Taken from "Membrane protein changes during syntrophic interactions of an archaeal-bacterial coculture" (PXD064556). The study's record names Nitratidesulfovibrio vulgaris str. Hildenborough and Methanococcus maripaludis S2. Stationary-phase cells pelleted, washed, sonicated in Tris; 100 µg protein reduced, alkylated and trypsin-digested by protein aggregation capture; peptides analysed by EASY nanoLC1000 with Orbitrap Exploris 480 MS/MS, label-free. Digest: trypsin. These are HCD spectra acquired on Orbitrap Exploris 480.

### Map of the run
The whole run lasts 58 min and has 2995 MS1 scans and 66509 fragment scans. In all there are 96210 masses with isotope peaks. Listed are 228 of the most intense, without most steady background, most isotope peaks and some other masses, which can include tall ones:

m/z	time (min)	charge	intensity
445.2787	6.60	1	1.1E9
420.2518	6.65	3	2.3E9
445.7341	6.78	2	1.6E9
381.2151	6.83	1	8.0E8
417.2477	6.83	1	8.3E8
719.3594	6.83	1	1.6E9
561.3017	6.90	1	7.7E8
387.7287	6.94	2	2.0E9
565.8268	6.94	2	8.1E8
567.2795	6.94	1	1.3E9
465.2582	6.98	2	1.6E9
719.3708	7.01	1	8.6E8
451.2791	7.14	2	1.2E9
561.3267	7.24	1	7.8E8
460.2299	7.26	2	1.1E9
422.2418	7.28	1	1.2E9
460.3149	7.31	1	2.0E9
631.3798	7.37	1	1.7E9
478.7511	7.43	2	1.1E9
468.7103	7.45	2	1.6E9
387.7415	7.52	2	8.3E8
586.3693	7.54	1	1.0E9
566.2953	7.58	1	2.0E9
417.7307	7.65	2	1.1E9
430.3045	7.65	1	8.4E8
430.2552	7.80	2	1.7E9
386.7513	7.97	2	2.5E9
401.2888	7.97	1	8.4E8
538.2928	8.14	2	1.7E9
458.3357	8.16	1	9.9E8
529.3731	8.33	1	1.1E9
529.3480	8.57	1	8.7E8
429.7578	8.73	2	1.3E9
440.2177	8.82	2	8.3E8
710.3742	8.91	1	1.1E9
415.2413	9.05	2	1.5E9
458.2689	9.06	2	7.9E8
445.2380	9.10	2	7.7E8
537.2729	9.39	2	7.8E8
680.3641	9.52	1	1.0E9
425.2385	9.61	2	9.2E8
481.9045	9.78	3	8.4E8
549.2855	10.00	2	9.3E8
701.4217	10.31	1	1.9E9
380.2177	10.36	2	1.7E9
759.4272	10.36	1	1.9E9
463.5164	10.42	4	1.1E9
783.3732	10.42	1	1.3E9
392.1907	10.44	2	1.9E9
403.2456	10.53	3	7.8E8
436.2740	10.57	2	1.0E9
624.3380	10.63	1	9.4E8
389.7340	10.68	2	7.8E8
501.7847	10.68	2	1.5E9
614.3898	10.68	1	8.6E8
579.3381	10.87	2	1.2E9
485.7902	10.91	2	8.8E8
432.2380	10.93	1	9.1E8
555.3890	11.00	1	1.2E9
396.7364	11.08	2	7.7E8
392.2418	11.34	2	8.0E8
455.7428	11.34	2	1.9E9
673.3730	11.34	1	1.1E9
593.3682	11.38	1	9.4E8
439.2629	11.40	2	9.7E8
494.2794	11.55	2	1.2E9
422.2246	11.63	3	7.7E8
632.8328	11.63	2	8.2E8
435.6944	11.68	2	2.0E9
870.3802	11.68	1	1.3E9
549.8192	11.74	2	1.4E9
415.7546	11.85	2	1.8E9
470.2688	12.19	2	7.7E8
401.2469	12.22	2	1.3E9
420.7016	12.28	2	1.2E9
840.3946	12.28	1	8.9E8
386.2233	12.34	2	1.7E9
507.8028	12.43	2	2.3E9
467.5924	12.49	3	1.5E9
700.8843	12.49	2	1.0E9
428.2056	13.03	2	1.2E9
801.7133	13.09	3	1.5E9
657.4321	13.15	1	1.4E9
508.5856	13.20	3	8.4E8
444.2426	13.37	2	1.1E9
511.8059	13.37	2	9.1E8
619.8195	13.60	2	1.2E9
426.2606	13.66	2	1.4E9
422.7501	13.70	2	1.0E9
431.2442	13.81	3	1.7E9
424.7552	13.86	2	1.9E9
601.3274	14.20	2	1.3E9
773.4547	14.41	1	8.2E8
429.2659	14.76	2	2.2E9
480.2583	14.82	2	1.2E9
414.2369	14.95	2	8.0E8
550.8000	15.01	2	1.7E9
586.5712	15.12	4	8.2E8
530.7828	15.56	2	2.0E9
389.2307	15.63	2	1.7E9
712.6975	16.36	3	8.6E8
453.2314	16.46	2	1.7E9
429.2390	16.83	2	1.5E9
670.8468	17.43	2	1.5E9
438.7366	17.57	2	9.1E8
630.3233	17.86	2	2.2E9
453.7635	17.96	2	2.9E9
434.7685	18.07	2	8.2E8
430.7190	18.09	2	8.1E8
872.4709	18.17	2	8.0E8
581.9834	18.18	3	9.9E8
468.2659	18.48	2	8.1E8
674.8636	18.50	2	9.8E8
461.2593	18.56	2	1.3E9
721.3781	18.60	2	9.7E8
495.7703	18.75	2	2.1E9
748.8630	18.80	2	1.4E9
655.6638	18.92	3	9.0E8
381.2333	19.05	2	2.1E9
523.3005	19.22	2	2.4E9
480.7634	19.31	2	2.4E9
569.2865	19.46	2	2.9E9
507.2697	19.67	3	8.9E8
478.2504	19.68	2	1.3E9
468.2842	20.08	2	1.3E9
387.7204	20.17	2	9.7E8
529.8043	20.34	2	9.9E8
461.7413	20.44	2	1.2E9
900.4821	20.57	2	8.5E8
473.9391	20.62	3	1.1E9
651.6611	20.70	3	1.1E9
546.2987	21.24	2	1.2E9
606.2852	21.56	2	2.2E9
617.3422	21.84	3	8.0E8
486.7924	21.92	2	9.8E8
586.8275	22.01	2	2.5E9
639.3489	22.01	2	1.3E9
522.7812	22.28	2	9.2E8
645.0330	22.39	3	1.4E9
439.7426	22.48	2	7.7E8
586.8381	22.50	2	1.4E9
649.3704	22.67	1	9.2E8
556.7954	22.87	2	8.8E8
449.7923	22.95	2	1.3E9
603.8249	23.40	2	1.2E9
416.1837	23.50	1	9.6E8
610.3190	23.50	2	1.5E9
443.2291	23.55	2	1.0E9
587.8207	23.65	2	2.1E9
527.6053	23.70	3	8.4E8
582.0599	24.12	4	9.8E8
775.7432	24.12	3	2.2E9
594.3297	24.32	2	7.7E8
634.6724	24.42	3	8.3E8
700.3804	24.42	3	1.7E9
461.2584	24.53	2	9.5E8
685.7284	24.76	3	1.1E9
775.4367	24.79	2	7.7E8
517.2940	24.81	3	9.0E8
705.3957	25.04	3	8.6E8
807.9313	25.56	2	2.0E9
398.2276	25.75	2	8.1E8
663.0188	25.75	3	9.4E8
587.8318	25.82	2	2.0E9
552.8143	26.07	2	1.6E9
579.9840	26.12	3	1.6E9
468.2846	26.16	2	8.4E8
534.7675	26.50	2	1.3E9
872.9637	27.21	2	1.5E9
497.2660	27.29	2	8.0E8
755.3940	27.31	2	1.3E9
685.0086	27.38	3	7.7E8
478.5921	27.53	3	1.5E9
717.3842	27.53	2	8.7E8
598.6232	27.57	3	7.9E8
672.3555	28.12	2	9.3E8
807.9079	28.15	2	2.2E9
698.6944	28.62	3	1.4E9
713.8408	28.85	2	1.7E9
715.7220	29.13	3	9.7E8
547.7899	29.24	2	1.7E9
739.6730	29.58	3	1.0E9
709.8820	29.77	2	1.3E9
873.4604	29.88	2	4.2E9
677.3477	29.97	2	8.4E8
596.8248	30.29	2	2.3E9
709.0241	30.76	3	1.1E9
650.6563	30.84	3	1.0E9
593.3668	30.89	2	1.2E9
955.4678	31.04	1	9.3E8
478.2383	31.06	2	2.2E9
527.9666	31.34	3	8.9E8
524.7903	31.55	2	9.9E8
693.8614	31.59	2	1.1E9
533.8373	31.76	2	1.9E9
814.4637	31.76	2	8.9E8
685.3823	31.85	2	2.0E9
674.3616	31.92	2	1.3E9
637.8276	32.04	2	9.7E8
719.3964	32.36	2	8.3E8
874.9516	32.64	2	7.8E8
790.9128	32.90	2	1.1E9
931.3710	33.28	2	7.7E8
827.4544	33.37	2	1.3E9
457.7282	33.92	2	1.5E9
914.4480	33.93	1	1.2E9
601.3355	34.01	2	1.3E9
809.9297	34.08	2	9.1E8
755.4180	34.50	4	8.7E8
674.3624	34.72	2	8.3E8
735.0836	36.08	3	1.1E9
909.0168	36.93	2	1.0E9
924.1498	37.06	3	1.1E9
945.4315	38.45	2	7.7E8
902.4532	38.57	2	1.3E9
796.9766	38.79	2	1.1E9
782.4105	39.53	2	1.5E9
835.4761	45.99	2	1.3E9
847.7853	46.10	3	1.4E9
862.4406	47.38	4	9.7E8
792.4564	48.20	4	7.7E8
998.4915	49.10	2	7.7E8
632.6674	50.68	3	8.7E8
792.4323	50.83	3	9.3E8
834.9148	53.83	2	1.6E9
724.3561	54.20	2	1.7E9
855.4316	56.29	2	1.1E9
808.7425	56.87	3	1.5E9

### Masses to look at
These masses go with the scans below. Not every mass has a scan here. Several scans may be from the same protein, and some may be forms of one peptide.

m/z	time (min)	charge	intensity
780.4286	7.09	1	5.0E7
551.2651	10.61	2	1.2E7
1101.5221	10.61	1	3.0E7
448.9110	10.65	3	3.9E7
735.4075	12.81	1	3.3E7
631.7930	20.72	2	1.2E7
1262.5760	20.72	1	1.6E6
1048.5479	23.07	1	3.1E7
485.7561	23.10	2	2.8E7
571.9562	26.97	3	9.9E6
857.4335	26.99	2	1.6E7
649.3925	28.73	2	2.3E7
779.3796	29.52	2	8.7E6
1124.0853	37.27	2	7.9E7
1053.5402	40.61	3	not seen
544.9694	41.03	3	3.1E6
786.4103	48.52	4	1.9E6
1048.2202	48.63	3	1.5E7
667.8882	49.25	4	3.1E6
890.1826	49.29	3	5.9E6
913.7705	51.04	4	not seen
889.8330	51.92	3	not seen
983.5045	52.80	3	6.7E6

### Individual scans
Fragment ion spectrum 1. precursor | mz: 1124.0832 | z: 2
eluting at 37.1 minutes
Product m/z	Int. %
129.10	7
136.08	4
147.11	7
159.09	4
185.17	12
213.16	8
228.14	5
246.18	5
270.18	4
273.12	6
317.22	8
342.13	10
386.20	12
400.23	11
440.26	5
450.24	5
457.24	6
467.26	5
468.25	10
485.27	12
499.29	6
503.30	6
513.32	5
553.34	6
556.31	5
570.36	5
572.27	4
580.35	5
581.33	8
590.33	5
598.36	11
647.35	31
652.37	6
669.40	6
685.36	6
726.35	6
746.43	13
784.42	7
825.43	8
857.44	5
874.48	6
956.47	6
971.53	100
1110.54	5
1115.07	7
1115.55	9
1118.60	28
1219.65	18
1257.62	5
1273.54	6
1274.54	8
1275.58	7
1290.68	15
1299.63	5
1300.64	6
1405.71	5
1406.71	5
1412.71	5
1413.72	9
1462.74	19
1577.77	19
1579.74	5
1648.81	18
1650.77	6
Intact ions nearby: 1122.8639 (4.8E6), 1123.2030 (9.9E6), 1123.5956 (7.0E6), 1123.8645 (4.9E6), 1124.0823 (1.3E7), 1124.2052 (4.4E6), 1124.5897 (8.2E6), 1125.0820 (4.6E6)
Best hit: not identified
A peptide near this m/z would explain some peaks: VIGTNLADGDATFPGAVGSWAVK (2+, m/z 1123.58): y1 147.11, b2 213.16, y2 246.18, b3 270.18, y3 317.22, b5 485.27, y4 503.30, y5 590.33, b6 598.36, y6 647.35, b8 784.42, y9 874.48, b10 956.47, y10 971.53, y11 1118.60, y12 1219.65, y13 1290.68, y14 1405.71, y15 1462.74, y16 1577.77

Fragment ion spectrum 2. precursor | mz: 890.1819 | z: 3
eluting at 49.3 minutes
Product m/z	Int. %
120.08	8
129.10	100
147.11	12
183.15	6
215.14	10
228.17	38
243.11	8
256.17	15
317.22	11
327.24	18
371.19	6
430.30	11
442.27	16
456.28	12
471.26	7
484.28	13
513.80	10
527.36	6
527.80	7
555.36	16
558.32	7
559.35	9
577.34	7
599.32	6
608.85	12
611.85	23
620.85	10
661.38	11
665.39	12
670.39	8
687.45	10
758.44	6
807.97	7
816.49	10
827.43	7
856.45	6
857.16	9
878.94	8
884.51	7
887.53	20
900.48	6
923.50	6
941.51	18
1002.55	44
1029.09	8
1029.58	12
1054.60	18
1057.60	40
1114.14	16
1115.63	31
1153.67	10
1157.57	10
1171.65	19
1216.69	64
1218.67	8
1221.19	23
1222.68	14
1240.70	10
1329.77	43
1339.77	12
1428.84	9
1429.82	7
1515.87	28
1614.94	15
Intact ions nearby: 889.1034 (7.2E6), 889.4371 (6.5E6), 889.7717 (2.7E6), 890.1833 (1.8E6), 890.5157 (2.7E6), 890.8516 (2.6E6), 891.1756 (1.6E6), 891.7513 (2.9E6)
Best hit: VKVDIGGGNTIVSVITLDAEKELGLK
Posterior probability: 99%
Ions assigned:
129.10	y1-18
147.11	y1
215.14	TI internal
228.17	b2
317.22	y3
327.24	b3
430.30	y4
442.27	b4
456.28	KVDI internal
471.26	b10^2
527.36	a5
527.80	b11^2
555.36	b5
558.32	y10^2
559.35	y5
577.34	b12^2
608.85	y11^2
611.85	b13-18^2
620.85	b13^2
661.38	b14-18^2
665.39	y12^2
670.39	b14^2
687.45	y6
758.44	y14^2
807.97	y15^2
816.49	y7
857.16	y25^3
884.51	prec-17^3
887.53	y8
923.50	b10-18
941.51	b10
1002.55	y9
1029.09	y20^2
1029.58	y20^2 isotope
1054.60	b11
1057.60	y21^2
1114.14	y22^2
1115.63	y10
1153.67	b12
1171.65	y23^2
1216.69	y11
1221.19	y24^2
1222.68	b13-18
1240.70	b13
1329.77	y12
1339.77	b14
1428.84	y13
1515.87	y14
1614.94	y15

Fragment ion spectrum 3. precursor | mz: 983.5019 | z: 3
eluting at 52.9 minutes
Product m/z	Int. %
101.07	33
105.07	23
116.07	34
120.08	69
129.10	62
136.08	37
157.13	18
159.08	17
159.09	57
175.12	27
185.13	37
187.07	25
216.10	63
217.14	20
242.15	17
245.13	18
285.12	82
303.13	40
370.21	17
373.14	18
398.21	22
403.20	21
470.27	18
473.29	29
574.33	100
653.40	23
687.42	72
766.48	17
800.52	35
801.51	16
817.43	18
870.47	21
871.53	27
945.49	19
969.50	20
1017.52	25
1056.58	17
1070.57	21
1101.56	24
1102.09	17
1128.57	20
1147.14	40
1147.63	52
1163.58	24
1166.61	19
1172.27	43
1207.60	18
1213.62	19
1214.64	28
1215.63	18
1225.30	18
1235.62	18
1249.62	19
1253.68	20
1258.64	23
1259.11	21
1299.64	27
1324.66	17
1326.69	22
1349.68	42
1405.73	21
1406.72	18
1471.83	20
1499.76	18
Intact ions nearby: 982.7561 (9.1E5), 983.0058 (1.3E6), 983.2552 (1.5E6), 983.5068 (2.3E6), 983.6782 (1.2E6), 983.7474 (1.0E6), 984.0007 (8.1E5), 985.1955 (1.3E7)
Best hit: no confident match

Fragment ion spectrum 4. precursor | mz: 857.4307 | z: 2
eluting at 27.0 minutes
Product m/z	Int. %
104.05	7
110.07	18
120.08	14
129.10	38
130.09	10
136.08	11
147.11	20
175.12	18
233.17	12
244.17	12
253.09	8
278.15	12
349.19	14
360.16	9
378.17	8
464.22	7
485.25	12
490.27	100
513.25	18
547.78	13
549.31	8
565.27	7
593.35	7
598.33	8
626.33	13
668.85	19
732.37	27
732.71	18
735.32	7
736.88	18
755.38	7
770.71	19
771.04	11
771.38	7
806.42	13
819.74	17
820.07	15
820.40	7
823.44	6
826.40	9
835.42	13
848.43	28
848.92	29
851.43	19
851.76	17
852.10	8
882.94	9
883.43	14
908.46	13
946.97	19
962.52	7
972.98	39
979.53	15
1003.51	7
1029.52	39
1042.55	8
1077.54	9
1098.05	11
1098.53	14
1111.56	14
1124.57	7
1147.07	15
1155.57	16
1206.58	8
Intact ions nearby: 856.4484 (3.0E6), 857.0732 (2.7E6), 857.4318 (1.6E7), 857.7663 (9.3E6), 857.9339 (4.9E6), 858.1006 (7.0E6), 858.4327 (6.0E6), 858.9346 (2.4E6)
Best hit: FTELEDGVTEYVRR
Posterior probability: 90%
Ions assigned:
120.08	F immonium
136.08	Y immonium
175.12	y1
360.16	b3-18
378.17	b3
490.27	y8^2
547.78	y9^2
593.35	y4
668.85	y11^2
735.32	b6
806.42	y6-17
823.44	y6
848.43	prec-18^2
848.92	prec-17^2
962.52	y8-17
979.53	y8
1077.54	y9-17
1206.58	y10-17

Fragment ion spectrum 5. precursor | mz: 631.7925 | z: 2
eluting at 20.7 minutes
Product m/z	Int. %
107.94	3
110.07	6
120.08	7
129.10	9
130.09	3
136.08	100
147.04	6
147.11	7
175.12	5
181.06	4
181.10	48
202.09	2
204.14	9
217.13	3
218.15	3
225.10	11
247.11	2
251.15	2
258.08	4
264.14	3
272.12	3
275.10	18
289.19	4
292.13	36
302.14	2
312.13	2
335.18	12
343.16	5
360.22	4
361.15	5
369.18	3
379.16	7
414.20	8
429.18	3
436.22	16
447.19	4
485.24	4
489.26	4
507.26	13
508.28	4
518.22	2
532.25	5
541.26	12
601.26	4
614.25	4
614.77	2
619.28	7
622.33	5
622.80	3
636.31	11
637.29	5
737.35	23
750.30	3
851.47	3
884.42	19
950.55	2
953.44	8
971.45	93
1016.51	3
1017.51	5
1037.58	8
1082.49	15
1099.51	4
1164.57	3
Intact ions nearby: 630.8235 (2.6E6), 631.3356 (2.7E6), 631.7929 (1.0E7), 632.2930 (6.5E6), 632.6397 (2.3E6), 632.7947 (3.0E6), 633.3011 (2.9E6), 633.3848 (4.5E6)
Best hit: YQSFTEATMGK
Posterior probability: 99%
Ions assigned:
120.08	F immonium
129.10	y1-18
130.09	y1-17
136.08	Y immonium
147.11	y1
204.14	y2
264.14	a2
275.10	b2-17
292.13	b2
302.14	TEA internal
335.18	y3
361.15	b3-18
369.18	y7^2
379.16	b3
436.22	y4
507.26	y5
541.26	y10-18^2
619.28	y6-17
636.31	y6
737.35	y7
884.42	y8
953.44	y9-18
971.45	y9
1082.49	y10-17
1099.51	y10

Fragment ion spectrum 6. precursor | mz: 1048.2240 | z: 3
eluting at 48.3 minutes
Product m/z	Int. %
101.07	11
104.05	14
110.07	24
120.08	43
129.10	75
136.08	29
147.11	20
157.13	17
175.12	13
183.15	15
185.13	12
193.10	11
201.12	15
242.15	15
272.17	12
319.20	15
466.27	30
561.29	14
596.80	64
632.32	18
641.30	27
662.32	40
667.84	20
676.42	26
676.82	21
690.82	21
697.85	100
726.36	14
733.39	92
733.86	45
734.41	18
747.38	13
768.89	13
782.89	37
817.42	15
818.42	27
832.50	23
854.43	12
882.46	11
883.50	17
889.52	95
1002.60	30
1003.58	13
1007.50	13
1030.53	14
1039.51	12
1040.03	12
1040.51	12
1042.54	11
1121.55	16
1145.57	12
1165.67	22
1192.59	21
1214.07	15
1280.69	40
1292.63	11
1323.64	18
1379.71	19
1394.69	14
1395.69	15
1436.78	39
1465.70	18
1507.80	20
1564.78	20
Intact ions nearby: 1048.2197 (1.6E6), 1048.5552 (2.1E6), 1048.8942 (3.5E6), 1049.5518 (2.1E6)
Best hit: AIGLSTHSPEQAMAAVAAGVDYIGVGPIFATK
Posterior probability: 99%
Ions assigned:
101.07	Q immonium
104.05	M immonium
110.07	H immonium
120.08	F immonium
129.10	y1-18
136.08	Y immonium
147.11	y1
157.13	a2
185.13	b2
201.12	LS internal
242.15	b3
319.20	y3
466.27	y4
561.29	b11^2
596.80	b12^2
662.32	b13^2
697.85	b14^2
782.89	b16^2
818.42	b17^2
832.50	y8
882.46	b19^2
889.52	y9
1002.60	y10
1042.54	prec-17^3
1121.55	b11
1165.67	y11
1192.59	b12
1280.69	y12
1323.64	b13
1394.69	b14
1395.69	b14 isotope
1436.78	y14
1465.70	b15
1507.80	y15
1564.78	b16

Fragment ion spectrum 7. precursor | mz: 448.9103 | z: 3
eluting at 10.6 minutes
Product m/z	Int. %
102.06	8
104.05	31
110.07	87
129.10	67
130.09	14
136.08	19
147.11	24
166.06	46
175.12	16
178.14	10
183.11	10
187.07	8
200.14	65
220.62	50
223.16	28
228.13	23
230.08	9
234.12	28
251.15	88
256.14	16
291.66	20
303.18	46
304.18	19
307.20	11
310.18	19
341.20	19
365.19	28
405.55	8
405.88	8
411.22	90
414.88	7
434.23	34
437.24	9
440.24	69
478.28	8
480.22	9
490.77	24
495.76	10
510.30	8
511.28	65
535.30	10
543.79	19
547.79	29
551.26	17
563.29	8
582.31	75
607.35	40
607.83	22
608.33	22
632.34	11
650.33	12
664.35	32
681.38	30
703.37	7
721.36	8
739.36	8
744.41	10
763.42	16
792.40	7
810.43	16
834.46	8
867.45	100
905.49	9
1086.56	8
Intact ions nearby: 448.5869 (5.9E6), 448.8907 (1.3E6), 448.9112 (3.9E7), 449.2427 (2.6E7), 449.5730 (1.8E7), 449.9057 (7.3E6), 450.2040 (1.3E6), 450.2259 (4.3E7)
Best hit: LHNIGEVAAHGAR
Posterior probability: 99%
Ions assigned:
102.06	E immonium
110.07	H immonium
175.12	y1
187.07	GE internal
200.14	NI-28 internal
220.62	y4^2
223.16	a2
228.13	NI internal
251.15	b2
256.14	y5^2
291.66	y6^2
303.18	y3
341.20	y7^2
365.19	b3
411.22	y12^3
434.23	y9^2
440.24	y4
478.28	b4
490.77	y10^2
511.28	y5
535.30	b5
547.79	y11^2
582.31	y6
664.35	b6
681.38	y7
763.42	b7
810.43	y8
834.46	b8
867.45	y9
905.49	b9
Another precursor seems to contribute: MKDNIHPTVYK (3+, m/z 449.24): y1 147.11, y2 310.18, y4 510.30, y5 607.35, b6 739.36, y6 744.41, y9 1086.56

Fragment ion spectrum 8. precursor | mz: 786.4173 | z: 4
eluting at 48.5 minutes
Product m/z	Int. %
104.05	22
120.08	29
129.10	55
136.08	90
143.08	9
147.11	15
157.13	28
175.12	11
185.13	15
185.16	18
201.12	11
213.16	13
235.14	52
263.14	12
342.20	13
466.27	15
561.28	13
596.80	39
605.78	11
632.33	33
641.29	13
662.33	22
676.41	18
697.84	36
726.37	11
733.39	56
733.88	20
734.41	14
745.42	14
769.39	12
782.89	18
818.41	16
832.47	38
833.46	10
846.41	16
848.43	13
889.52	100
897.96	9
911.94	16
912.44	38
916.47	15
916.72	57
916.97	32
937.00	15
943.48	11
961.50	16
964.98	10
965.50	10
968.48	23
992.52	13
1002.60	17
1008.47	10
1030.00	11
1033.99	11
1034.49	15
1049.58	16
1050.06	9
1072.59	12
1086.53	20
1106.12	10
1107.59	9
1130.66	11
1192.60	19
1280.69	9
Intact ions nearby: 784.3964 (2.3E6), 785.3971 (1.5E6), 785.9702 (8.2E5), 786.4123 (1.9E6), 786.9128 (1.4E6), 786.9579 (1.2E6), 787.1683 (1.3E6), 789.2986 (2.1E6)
The same neutral mass as scan 6, at another charge and at about the same time. The peaks in common include that scan's b14^2, b16^2, b17^2, y1, y4, y9, y10 and y12.
Best hit: AIGLSTHSPEQAMAAVAAGVDYIGVGPIFATK
Posterior probability: 90%
Ions assigned:
104.05	M immonium
120.08	F immonium
129.10	y1-18
136.08	Y immonium
143.08	AA internal
147.11	y1
157.13	a2
185.13	b2
201.12	LS internal
466.27	y4
561.28	b11^2
596.80	b12^2
632.33	y12-17^2
662.33	b13^2
676.41	y6
697.84	b14^2
745.42	y15-18^2
782.89	b16^2
818.41	b17^2
889.52	y9
1002.60	y10
1192.60	b12
1280.69	y12

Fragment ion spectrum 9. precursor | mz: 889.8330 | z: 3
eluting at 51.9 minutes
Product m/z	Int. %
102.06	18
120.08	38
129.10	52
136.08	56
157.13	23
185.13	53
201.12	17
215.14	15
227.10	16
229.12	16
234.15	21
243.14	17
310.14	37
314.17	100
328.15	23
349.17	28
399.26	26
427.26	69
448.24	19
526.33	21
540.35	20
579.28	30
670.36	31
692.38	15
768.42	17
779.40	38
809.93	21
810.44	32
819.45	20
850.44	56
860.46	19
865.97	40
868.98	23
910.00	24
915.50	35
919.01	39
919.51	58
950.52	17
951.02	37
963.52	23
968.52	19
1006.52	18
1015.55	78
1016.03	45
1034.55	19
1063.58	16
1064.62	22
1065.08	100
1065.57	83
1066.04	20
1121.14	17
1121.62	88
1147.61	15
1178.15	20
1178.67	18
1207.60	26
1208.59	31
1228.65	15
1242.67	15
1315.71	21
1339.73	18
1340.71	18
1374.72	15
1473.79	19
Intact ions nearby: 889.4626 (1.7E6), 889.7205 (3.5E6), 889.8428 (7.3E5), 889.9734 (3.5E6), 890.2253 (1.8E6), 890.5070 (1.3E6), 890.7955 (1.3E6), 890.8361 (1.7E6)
Best hit: [Acetyl]-TTPPTVKLDLDLDINSILNSKLSK
Posterior probability: 15%
Competing matches: TTPPTVK[Acetyl]LDLDLDINSILNSKLSK (confidence 10%)
The site of the modification is ambiguous.
Ions assigned for the first candidate:
129.10	y1-18
227.10	b2-18
234.15	y2
314.17	a3
951.02	y17^2
1064.62	y19^2
Another precursor seems to contribute: ISATIVKHAMTADPVTVTPETAIDEIASLMVDSK (4+, m/z 889.47): b2 201.12, y3 349.17, y4 448.24, y5 579.28, y8 850.44, y9 963.52

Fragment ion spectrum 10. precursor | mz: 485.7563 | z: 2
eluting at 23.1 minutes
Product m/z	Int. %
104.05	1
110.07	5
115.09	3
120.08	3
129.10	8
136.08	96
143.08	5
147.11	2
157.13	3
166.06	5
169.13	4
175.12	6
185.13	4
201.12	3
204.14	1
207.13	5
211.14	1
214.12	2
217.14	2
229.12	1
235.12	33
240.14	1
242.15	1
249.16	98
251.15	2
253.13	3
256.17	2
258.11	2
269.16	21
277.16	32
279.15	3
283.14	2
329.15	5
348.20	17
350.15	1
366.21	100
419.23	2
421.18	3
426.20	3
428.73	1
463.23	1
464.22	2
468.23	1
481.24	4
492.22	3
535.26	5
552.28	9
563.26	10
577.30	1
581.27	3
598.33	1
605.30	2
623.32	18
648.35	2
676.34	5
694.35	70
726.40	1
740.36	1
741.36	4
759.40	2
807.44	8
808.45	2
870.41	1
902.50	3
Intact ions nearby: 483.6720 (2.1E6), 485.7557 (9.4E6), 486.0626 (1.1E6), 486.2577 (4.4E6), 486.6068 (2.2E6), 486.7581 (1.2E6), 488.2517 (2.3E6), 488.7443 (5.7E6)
Best hit: YLAAADPHL
Posterior probability: 99%
Ions assigned:
110.07	H immonium
115.09	AA-28 internal
136.08	Y immonium
143.08	AA internal
157.13	LA-28 internal
185.13	LA internal
207.13	PH-28 internal
214.12	AAA internal
235.12	PH internal
249.16	a2
251.15	y2-18
256.17	LAA internal
258.11	AAD internal
269.16	y2
277.16	b2
329.15	AAAD internal
350.15	DPH internal
366.21	y3
419.23	b4
421.18	ADPH internal
463.23	y4-18
481.24	y4
552.28	y5
623.32	y6
676.34	y7-18
694.35	y7
807.44	y8

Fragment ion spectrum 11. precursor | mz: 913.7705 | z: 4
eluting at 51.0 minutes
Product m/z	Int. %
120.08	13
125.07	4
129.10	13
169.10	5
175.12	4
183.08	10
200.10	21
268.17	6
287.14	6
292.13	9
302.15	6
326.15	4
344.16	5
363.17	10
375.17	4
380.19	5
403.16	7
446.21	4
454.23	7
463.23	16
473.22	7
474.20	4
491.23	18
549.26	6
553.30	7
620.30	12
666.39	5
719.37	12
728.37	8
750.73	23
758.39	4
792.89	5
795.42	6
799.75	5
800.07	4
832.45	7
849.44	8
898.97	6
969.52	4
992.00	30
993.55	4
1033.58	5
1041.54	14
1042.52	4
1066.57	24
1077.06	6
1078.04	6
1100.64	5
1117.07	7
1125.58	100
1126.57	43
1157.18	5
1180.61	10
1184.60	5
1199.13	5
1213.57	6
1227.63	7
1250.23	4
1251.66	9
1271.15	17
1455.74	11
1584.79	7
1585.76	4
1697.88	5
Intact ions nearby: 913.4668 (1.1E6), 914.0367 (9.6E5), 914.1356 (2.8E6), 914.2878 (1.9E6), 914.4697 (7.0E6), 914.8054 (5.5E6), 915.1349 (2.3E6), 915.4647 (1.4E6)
Best hit: VKVDIGGGNTIVSVITLDAEKELGLKVGDTVTALVK
Posterior probability: 60%
Ions assigned:
129.10	y1-18
993.55	y19^2
1100.64	y21^2
1157.18	y22^2
1250.23	y24^2
Another precursor seems to contribute: AQSGFPAVGEVLEGFANPHLVAGWMR (3+, m/z 914.13): y1 175.12, b2 200.10, b3 287.14, b4 344.16, b5 491.23, y4 549.26, y5 620.30, y6 719.37, y7 832.45, y9 1066.57, y10 1180.61, y13 1455.74

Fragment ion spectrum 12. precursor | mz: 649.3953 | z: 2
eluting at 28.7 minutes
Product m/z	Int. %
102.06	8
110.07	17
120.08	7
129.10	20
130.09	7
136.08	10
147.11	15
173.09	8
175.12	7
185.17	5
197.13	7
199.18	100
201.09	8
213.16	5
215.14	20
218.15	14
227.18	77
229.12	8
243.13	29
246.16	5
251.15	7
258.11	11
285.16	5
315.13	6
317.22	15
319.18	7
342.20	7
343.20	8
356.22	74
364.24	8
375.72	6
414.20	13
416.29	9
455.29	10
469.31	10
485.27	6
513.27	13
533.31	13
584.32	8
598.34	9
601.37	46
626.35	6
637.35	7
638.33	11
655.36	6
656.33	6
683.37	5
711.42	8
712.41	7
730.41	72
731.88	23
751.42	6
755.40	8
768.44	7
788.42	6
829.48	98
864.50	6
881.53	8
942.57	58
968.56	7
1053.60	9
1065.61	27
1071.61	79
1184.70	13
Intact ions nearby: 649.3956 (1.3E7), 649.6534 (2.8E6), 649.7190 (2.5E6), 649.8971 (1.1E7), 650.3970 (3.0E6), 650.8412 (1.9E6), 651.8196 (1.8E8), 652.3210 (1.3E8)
Best hit: ILEIVEGQVVAK
Posterior probability: 99%
Ions assigned:
102.06	E immonium
129.10	y1-18
130.09	y1-17
147.11	y1
185.17	IV-28 internal
199.18	a2
213.16	IV internal
215.14	LE-28 internal
218.15	y2
227.18	b2
229.12	VE internal
243.13	LE internal
285.16	GQV internal
315.13	EGQ internal
317.22	y3
342.20	EIV internal
356.22	b3
414.20	VEGQ internal
416.29	y4
455.29	LEIV internal
469.31	b4
601.37	y6
712.41	y7-18
730.41	y7
829.48	y8
942.57	y9
1053.60	y10-18
1071.61	y10
1184.70	y11
Another precursor seems to contribute: QYILHLIPSGILHEGKK (3+, m/z 649.38): y5 598.34, b5 655.36, y6 711.42, b6 768.44, b7 881.53, y9 968.56, b9 1065.61

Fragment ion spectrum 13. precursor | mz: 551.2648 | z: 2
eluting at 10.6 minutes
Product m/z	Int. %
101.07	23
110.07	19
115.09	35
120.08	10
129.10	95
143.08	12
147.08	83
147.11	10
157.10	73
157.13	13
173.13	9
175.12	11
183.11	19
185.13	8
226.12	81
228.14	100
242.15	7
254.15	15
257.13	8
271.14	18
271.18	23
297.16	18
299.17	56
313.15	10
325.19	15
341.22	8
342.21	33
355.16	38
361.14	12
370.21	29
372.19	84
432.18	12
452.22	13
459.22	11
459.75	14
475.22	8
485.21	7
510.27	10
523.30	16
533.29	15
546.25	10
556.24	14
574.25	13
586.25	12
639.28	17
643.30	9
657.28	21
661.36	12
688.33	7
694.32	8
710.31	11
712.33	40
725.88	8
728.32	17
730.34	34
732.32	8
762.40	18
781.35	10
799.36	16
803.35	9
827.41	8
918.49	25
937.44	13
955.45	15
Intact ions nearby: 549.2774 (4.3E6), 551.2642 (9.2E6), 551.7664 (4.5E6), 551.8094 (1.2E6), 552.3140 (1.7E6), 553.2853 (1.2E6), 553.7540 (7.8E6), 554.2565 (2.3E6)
Best hit: GVAAAGTDSPQAG
Posterior probability: 99%
Ions assigned:
101.07	Q immonium
115.09	AA-28 internal
129.10	a2
143.08	AA internal
147.08	y2
157.10	b2
226.12	PQ internal
228.14	b3
257.13	y3-18
271.14	AAAG internal
271.18	a4
297.16	PQA internal
299.17	b4
313.15	SPQ internal
342.21	a5
355.16	y4-17
361.14	GTDS internal
370.21	b5
372.19	y4
459.22	y5
510.27	b7-18
556.24	y6-18
574.25	y6
643.30	b8
657.28	y7-18
712.33	b9-18
730.34	b9
732.32	y8
803.35	y9
937.44	b11-18
955.45	b11
Another precursor seems to contribute: ALGVDGKEVSK (2+, m/z 551.81): y1 147.11, b2 185.13, b3 242.15, b4 341.22, y7 762.40, y9 918.49

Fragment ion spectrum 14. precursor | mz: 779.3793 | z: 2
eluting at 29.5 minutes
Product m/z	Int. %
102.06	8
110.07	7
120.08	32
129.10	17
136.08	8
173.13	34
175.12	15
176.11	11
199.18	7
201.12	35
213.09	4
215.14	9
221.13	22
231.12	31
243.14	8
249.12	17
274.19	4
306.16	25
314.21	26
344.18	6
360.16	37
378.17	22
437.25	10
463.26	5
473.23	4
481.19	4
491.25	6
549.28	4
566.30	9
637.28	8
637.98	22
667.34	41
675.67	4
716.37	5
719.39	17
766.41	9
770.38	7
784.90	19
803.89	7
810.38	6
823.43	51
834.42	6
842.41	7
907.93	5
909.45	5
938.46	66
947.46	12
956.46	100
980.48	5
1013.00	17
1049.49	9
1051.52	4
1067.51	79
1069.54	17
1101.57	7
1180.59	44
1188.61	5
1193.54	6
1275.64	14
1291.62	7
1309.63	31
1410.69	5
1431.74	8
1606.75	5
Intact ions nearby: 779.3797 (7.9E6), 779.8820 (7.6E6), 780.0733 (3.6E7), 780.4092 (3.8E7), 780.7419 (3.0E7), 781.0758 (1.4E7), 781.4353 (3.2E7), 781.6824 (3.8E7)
Relative to scan 4, the neutral mass is about 156.10 Da lighter. Recurring here: scan 4's b3 and y1. Moved by the same mass: that scan's y4 to 437.25 (y3 here), y6 to 667.34 (y5 here), y8 to 823.43 (y7 here).
Best hit: FTELEDGVTEYVR
Posterior probability: 99%
Ions assigned:
102.06	E immonium
120.08	F immonium
136.08	Y immonium
175.12	y1
215.14	EL-28 internal
221.13	a2
231.12	b2-18
243.14	EL internal
249.12	b2
274.19	y2
344.18	TEL internal
360.16	b3-18
378.17	b3
437.25	y3
463.26	a4
491.25	b4
566.30	y4
667.34	y5
766.41	y6
770.38	prec-18^2
823.43	y7
938.46	y8
1049.49	y9-18
1067.51	y9
1180.59	y10
1291.62	y11-18
1309.63	y11
1410.69	y12
Another precursor seems to contribute: TVIIPMDHGVSSGPLDGIKDMR (3+, m/z 780.07): b2 201.12, y2 306.16, b3 314.21, y4 549.28, y6 719.39, y7 834.42, y10 1101.57, y11 1188.61, y12 1275.64, y14 1431.74

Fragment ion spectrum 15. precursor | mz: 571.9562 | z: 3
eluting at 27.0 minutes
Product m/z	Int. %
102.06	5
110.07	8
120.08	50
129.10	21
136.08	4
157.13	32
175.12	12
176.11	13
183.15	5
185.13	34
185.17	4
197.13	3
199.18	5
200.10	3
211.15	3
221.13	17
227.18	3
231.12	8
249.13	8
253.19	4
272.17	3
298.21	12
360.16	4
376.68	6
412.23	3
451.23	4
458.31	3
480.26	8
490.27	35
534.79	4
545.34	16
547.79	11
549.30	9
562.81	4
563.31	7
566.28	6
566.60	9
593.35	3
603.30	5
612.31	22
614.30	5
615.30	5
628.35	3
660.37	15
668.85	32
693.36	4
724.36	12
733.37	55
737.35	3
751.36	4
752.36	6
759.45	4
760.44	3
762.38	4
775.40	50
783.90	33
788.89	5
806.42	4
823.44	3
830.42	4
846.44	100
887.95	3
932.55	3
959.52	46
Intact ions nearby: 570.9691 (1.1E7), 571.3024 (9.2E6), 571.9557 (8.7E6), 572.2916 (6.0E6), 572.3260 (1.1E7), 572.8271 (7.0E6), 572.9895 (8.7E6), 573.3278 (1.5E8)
Same neutral mass as scan 4, in a different charge state and at about the same time. The peaks in common include that scan's y1, y4, y6, y8^2, y9^2 and y11^2.
Best hit: FTELEDGVTEYVRR
Posterior probability: 99%
Ions assigned:
102.06	E immonium
120.08	F immonium
136.08	Y immonium
175.12	y1
221.13	a2
231.12	b2-18
249.13	b2
360.16	b3-18
412.23	y6^2
490.27	y8^2
547.79	y9^2
566.28	prec-17^3
593.35	y4
603.30	y10-18^2
612.31	y10^2
668.85	y11^2
724.36	y12-18^2
733.37	y12^2
783.90	y13^2
806.42	y6-17
823.44	y6
Another precursor seems to contribute: ALIADDSGLIR (2+, m/z 572.33): b2 185.13, b3 298.21, y4 458.31, y5 545.34, y6 660.37, y7 775.40, y8 846.44, y9 959.52

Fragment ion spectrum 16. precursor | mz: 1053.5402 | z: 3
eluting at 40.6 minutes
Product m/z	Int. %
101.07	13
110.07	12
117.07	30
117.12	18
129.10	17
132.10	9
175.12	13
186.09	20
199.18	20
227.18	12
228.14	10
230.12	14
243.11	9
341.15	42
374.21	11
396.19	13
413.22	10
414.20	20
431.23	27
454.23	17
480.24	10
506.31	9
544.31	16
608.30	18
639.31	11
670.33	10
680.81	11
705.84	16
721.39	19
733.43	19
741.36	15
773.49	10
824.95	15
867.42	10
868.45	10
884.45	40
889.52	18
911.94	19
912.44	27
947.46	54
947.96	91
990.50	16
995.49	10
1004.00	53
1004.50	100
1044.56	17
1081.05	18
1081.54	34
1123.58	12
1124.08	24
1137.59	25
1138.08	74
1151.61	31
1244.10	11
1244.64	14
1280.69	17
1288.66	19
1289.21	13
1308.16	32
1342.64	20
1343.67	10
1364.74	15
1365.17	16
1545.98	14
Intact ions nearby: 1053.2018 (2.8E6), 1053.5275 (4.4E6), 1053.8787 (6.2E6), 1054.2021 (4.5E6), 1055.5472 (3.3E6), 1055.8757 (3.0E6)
Best hit: ILGSYPVGPHFDMAAHEALPGLPDQIGQGGL selected as M+1
Posterior probability: 90%
Ions assigned:
101.07	Q immonium
110.07	H immonium
132.10	y1
199.18	a2
227.18	b2
228.14	y3-18
243.11	GQG internal
341.15	PDQ internal
374.21	y4
414.20	y5-17
431.23	y5
454.23	LPDQ internal
480.24	PGLPD internal
544.31	y6
639.31	PDQIGQ internal
867.42	y9-17
884.45	y9
911.94	b17^2
912.44	b17^2 isotope
947.46	b18^2
947.96	b18^2 isotope
995.49	y20^2
1004.00	b19^2
1004.50	b19^2 isotope
1081.05	b21^2
1137.59	b22^2
1138.08	b22^2 isotope
1151.61	y12

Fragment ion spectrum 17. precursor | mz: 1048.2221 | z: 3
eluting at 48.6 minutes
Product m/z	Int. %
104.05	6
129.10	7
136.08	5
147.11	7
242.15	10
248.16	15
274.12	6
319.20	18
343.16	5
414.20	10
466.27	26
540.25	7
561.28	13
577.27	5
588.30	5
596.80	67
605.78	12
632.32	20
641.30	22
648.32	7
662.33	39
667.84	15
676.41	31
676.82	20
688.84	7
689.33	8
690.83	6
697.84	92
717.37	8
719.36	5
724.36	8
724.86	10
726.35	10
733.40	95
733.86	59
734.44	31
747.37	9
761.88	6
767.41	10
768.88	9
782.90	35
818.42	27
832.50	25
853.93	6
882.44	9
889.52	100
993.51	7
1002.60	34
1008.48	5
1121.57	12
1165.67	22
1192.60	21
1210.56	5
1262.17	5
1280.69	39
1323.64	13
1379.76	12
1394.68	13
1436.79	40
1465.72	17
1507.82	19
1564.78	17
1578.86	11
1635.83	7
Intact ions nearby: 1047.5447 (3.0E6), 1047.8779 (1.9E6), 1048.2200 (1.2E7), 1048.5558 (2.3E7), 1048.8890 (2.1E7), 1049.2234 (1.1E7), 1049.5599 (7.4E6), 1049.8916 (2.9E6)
The same neutral mass as scan 8, at another charge and at about the same time. Recurring here: that scan's b16^2, b17^2, y1, y4, y6, y9, y10 and y12.
Best hit: AIGLSTHSPEQAMAAVAAGVDYIGVGPIFATK
Posterior probability: 99%
Ions assigned:
104.05	M immonium
129.10	y1-18
136.08	Y immonium
147.11	y1
242.15	b3
248.16	y2
274.12	AMA internal
319.20	y3
343.16	AGVD internal
466.27	y4
561.28	b11^2
596.80	b12^2
662.33	b13^2
676.41	y6
688.84	b14-18^2
689.33	b14-17^2
697.84	b14^2
724.36	b15-18^2
724.86	b15-17^2
767.41	b8
782.90	b16^2
818.42	b17^2
832.50	y8
853.93	b18^2
882.44	b19^2
889.52	y9
993.51	b10
1002.60	y10
1121.57	b11
1165.67	y11
1192.60	b12
1280.69	y12
1323.64	b13
1379.76	y13
1394.68	b14
1436.79	y14
1465.72	b15
1507.82	y15
1564.78	b16
1578.86	y16
1635.83	b17

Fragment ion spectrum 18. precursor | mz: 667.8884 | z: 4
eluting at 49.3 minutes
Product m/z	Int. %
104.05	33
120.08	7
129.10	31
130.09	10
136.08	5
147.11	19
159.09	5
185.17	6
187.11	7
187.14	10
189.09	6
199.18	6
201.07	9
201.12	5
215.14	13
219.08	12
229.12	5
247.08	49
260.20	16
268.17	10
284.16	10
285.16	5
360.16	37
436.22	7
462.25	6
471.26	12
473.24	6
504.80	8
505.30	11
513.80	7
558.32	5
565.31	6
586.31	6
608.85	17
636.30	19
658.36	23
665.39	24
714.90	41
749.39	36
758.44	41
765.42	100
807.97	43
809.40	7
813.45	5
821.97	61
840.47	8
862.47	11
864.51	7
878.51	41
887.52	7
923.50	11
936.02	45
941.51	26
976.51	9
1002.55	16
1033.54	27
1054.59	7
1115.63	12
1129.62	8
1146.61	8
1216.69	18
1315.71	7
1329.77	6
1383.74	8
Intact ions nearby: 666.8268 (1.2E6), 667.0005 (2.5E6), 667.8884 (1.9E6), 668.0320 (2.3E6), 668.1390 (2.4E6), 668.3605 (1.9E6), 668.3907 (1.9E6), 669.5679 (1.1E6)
Same neutral mass as scan 2, at another charge and at about the same time. The peaks in common include scan 2's y10, y10^2, y11, y11^2, y12, y12^2, y14^2 and y15^2.
Best hit: VKVDIGGGNTIVSVITLDAEKELGLK
Posterior probability: 90%
Ions assigned:
129.10	y1-18
130.09	y1-17
147.11	y1
260.20	y2
285.16	IGGG internal
462.25	b10-18^2
471.26	b10^2
558.32	y10^2
608.85	y11^2
665.39	y12^2
758.44	y14^2
807.97	y15^2
840.47	b9
887.52	y8
923.50	b10-18
941.51	b10
1002.55	y9
1054.59	b11
1115.63	y10
1216.69	y11
1329.77	y12
Another precursor seems to contribute: MDLLTLWNLEREEVLK (3+, m/z 668.03): b2 247.08, b3 360.16, b4 473.24, y9 1129.62, y10 1315.71

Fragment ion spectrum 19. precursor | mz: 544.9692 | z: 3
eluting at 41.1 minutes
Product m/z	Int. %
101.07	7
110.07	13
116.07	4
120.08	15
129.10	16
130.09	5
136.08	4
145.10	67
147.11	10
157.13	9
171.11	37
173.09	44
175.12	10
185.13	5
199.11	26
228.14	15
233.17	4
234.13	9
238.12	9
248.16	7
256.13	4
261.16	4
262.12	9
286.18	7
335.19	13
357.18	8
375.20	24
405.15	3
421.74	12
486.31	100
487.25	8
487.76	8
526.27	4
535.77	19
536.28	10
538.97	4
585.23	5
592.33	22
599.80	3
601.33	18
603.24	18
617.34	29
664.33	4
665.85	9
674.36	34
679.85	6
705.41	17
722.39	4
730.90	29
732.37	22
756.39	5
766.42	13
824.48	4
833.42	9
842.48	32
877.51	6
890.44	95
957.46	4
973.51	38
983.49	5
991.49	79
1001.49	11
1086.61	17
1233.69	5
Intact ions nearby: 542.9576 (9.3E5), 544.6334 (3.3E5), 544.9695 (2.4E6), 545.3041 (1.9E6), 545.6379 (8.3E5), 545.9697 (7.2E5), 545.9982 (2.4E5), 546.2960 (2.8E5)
Best hit: TALNFLMHLSGISTK
Posterior probability: 99%
Ions assigned:
110.07	H immonium
116.07	y2-17^2
120.08	F immonium
129.10	y1-18
130.09	y1-17
145.10	a2
147.11	y1
157.13	AL-28 internal
171.11	GI internal
173.09	b2
185.13	AL internal
228.14	LN internal
233.17	FL-28 internal
234.13	NF-28 internal
248.16	y2
261.16	FL internal
262.12	NF internal
286.18	b3
335.19	y3
375.20	LNF internal
421.74	y8^2
538.97	prec-18^3
592.33	y6
617.34	y11^2
665.85	y12-17^2
674.36	y12^2
705.41	y7
722.39	y13-17^2
730.90	y13^2
766.42	y14^2
824.48	y8-18
842.48	y8
973.51	y9
1086.61	y10
1233.69	y11

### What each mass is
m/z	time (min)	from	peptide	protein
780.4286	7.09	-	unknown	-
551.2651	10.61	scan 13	GVAAAGTDSPQAG	thiE-1
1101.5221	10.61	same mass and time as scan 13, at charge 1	GVAAAGTDSPQAG	thiE-1
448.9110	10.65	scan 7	LHNIGEVAAHGAR	thiE-1
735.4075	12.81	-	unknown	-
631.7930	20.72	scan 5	YQSFTEATMGK	hldD
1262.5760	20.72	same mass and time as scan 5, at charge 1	YQSFTEATMGK	hldD
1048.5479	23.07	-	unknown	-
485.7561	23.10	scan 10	YLAAADPHL	hldD
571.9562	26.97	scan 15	FTELEDGVTEYVRR	hldD
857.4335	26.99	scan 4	FTELEDGVTEYVRR	hldD
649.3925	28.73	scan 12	ILEIVEGQVVAK	Probable Molybdenum-pterin binding protein (Q6LZJ9)
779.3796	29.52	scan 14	FTELEDGVTEYVR	hldD
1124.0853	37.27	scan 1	unknown	-
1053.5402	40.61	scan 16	ILGSYPVGPHFDMAAHEALPGLPDQIGQGGL selected as M+1	-
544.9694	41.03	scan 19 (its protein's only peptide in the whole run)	TALNFLMHLSGISTK	nadC (rests on one peptide)
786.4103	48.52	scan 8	AIGLSTHSPEQAMAAVAAGVDYIGVGPIFATK	thiE-1
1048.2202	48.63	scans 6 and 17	AIGLSTHSPEQAMAAVAAGVDYIGVGPIFATK	thiE-1
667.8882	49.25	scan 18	VKVDIGGGNTIVSVITLDAEKELGLK	Probable Molybdenum-pterin binding protein (Q6LZJ9)
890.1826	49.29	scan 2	VKVDIGGGNTIVSVITLDAEKELGLK	Probable Molybdenum-pterin binding protein (Q6LZJ9)
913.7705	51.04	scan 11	VKVDIGGGNTIVSVITLDAEKELGLKVGDTVTALVK (uncertain)	Probable Molybdenum-pterin binding protein (Q6LZJ9), if the peptide is right
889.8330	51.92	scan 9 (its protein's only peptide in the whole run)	[Acetyl]-TTPPTVKLDLDLDINSILNSKLSK (only a guess)	Uncharacterized protein (A0A7J9PLM2), if the peptide is right (rests on one peptide)
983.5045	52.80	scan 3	unknown	-

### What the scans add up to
- Scans 2, 12 and 18: 2 peptides of Probable Molybdenum-pterin binding protein (MMP0628, Q6LZJ9, Methanococcus maripaludis). These scans cover residues 13-50 of its 68 residues. Scan 11 may belong here too.
- Scans 4, 5, 10, 14 and 15: 4 peptides of ADP-L-glycero-D-manno-heptose-6-epimerase (hldD, Q72ET7, Nitratidesulfovibrio vulgaris). These scans cover residues 281-291 and 301-323 of its 323 residues.
- Scans 6, 7, 8, 13 and 17: 3 peptides of Thiamine-phosphate synthase (thiE-1, Q72AA6, Nitratidesulfovibrio vulgaris). These scans cover residues 111-142, 175-187 and 214-226 of its 226 residues.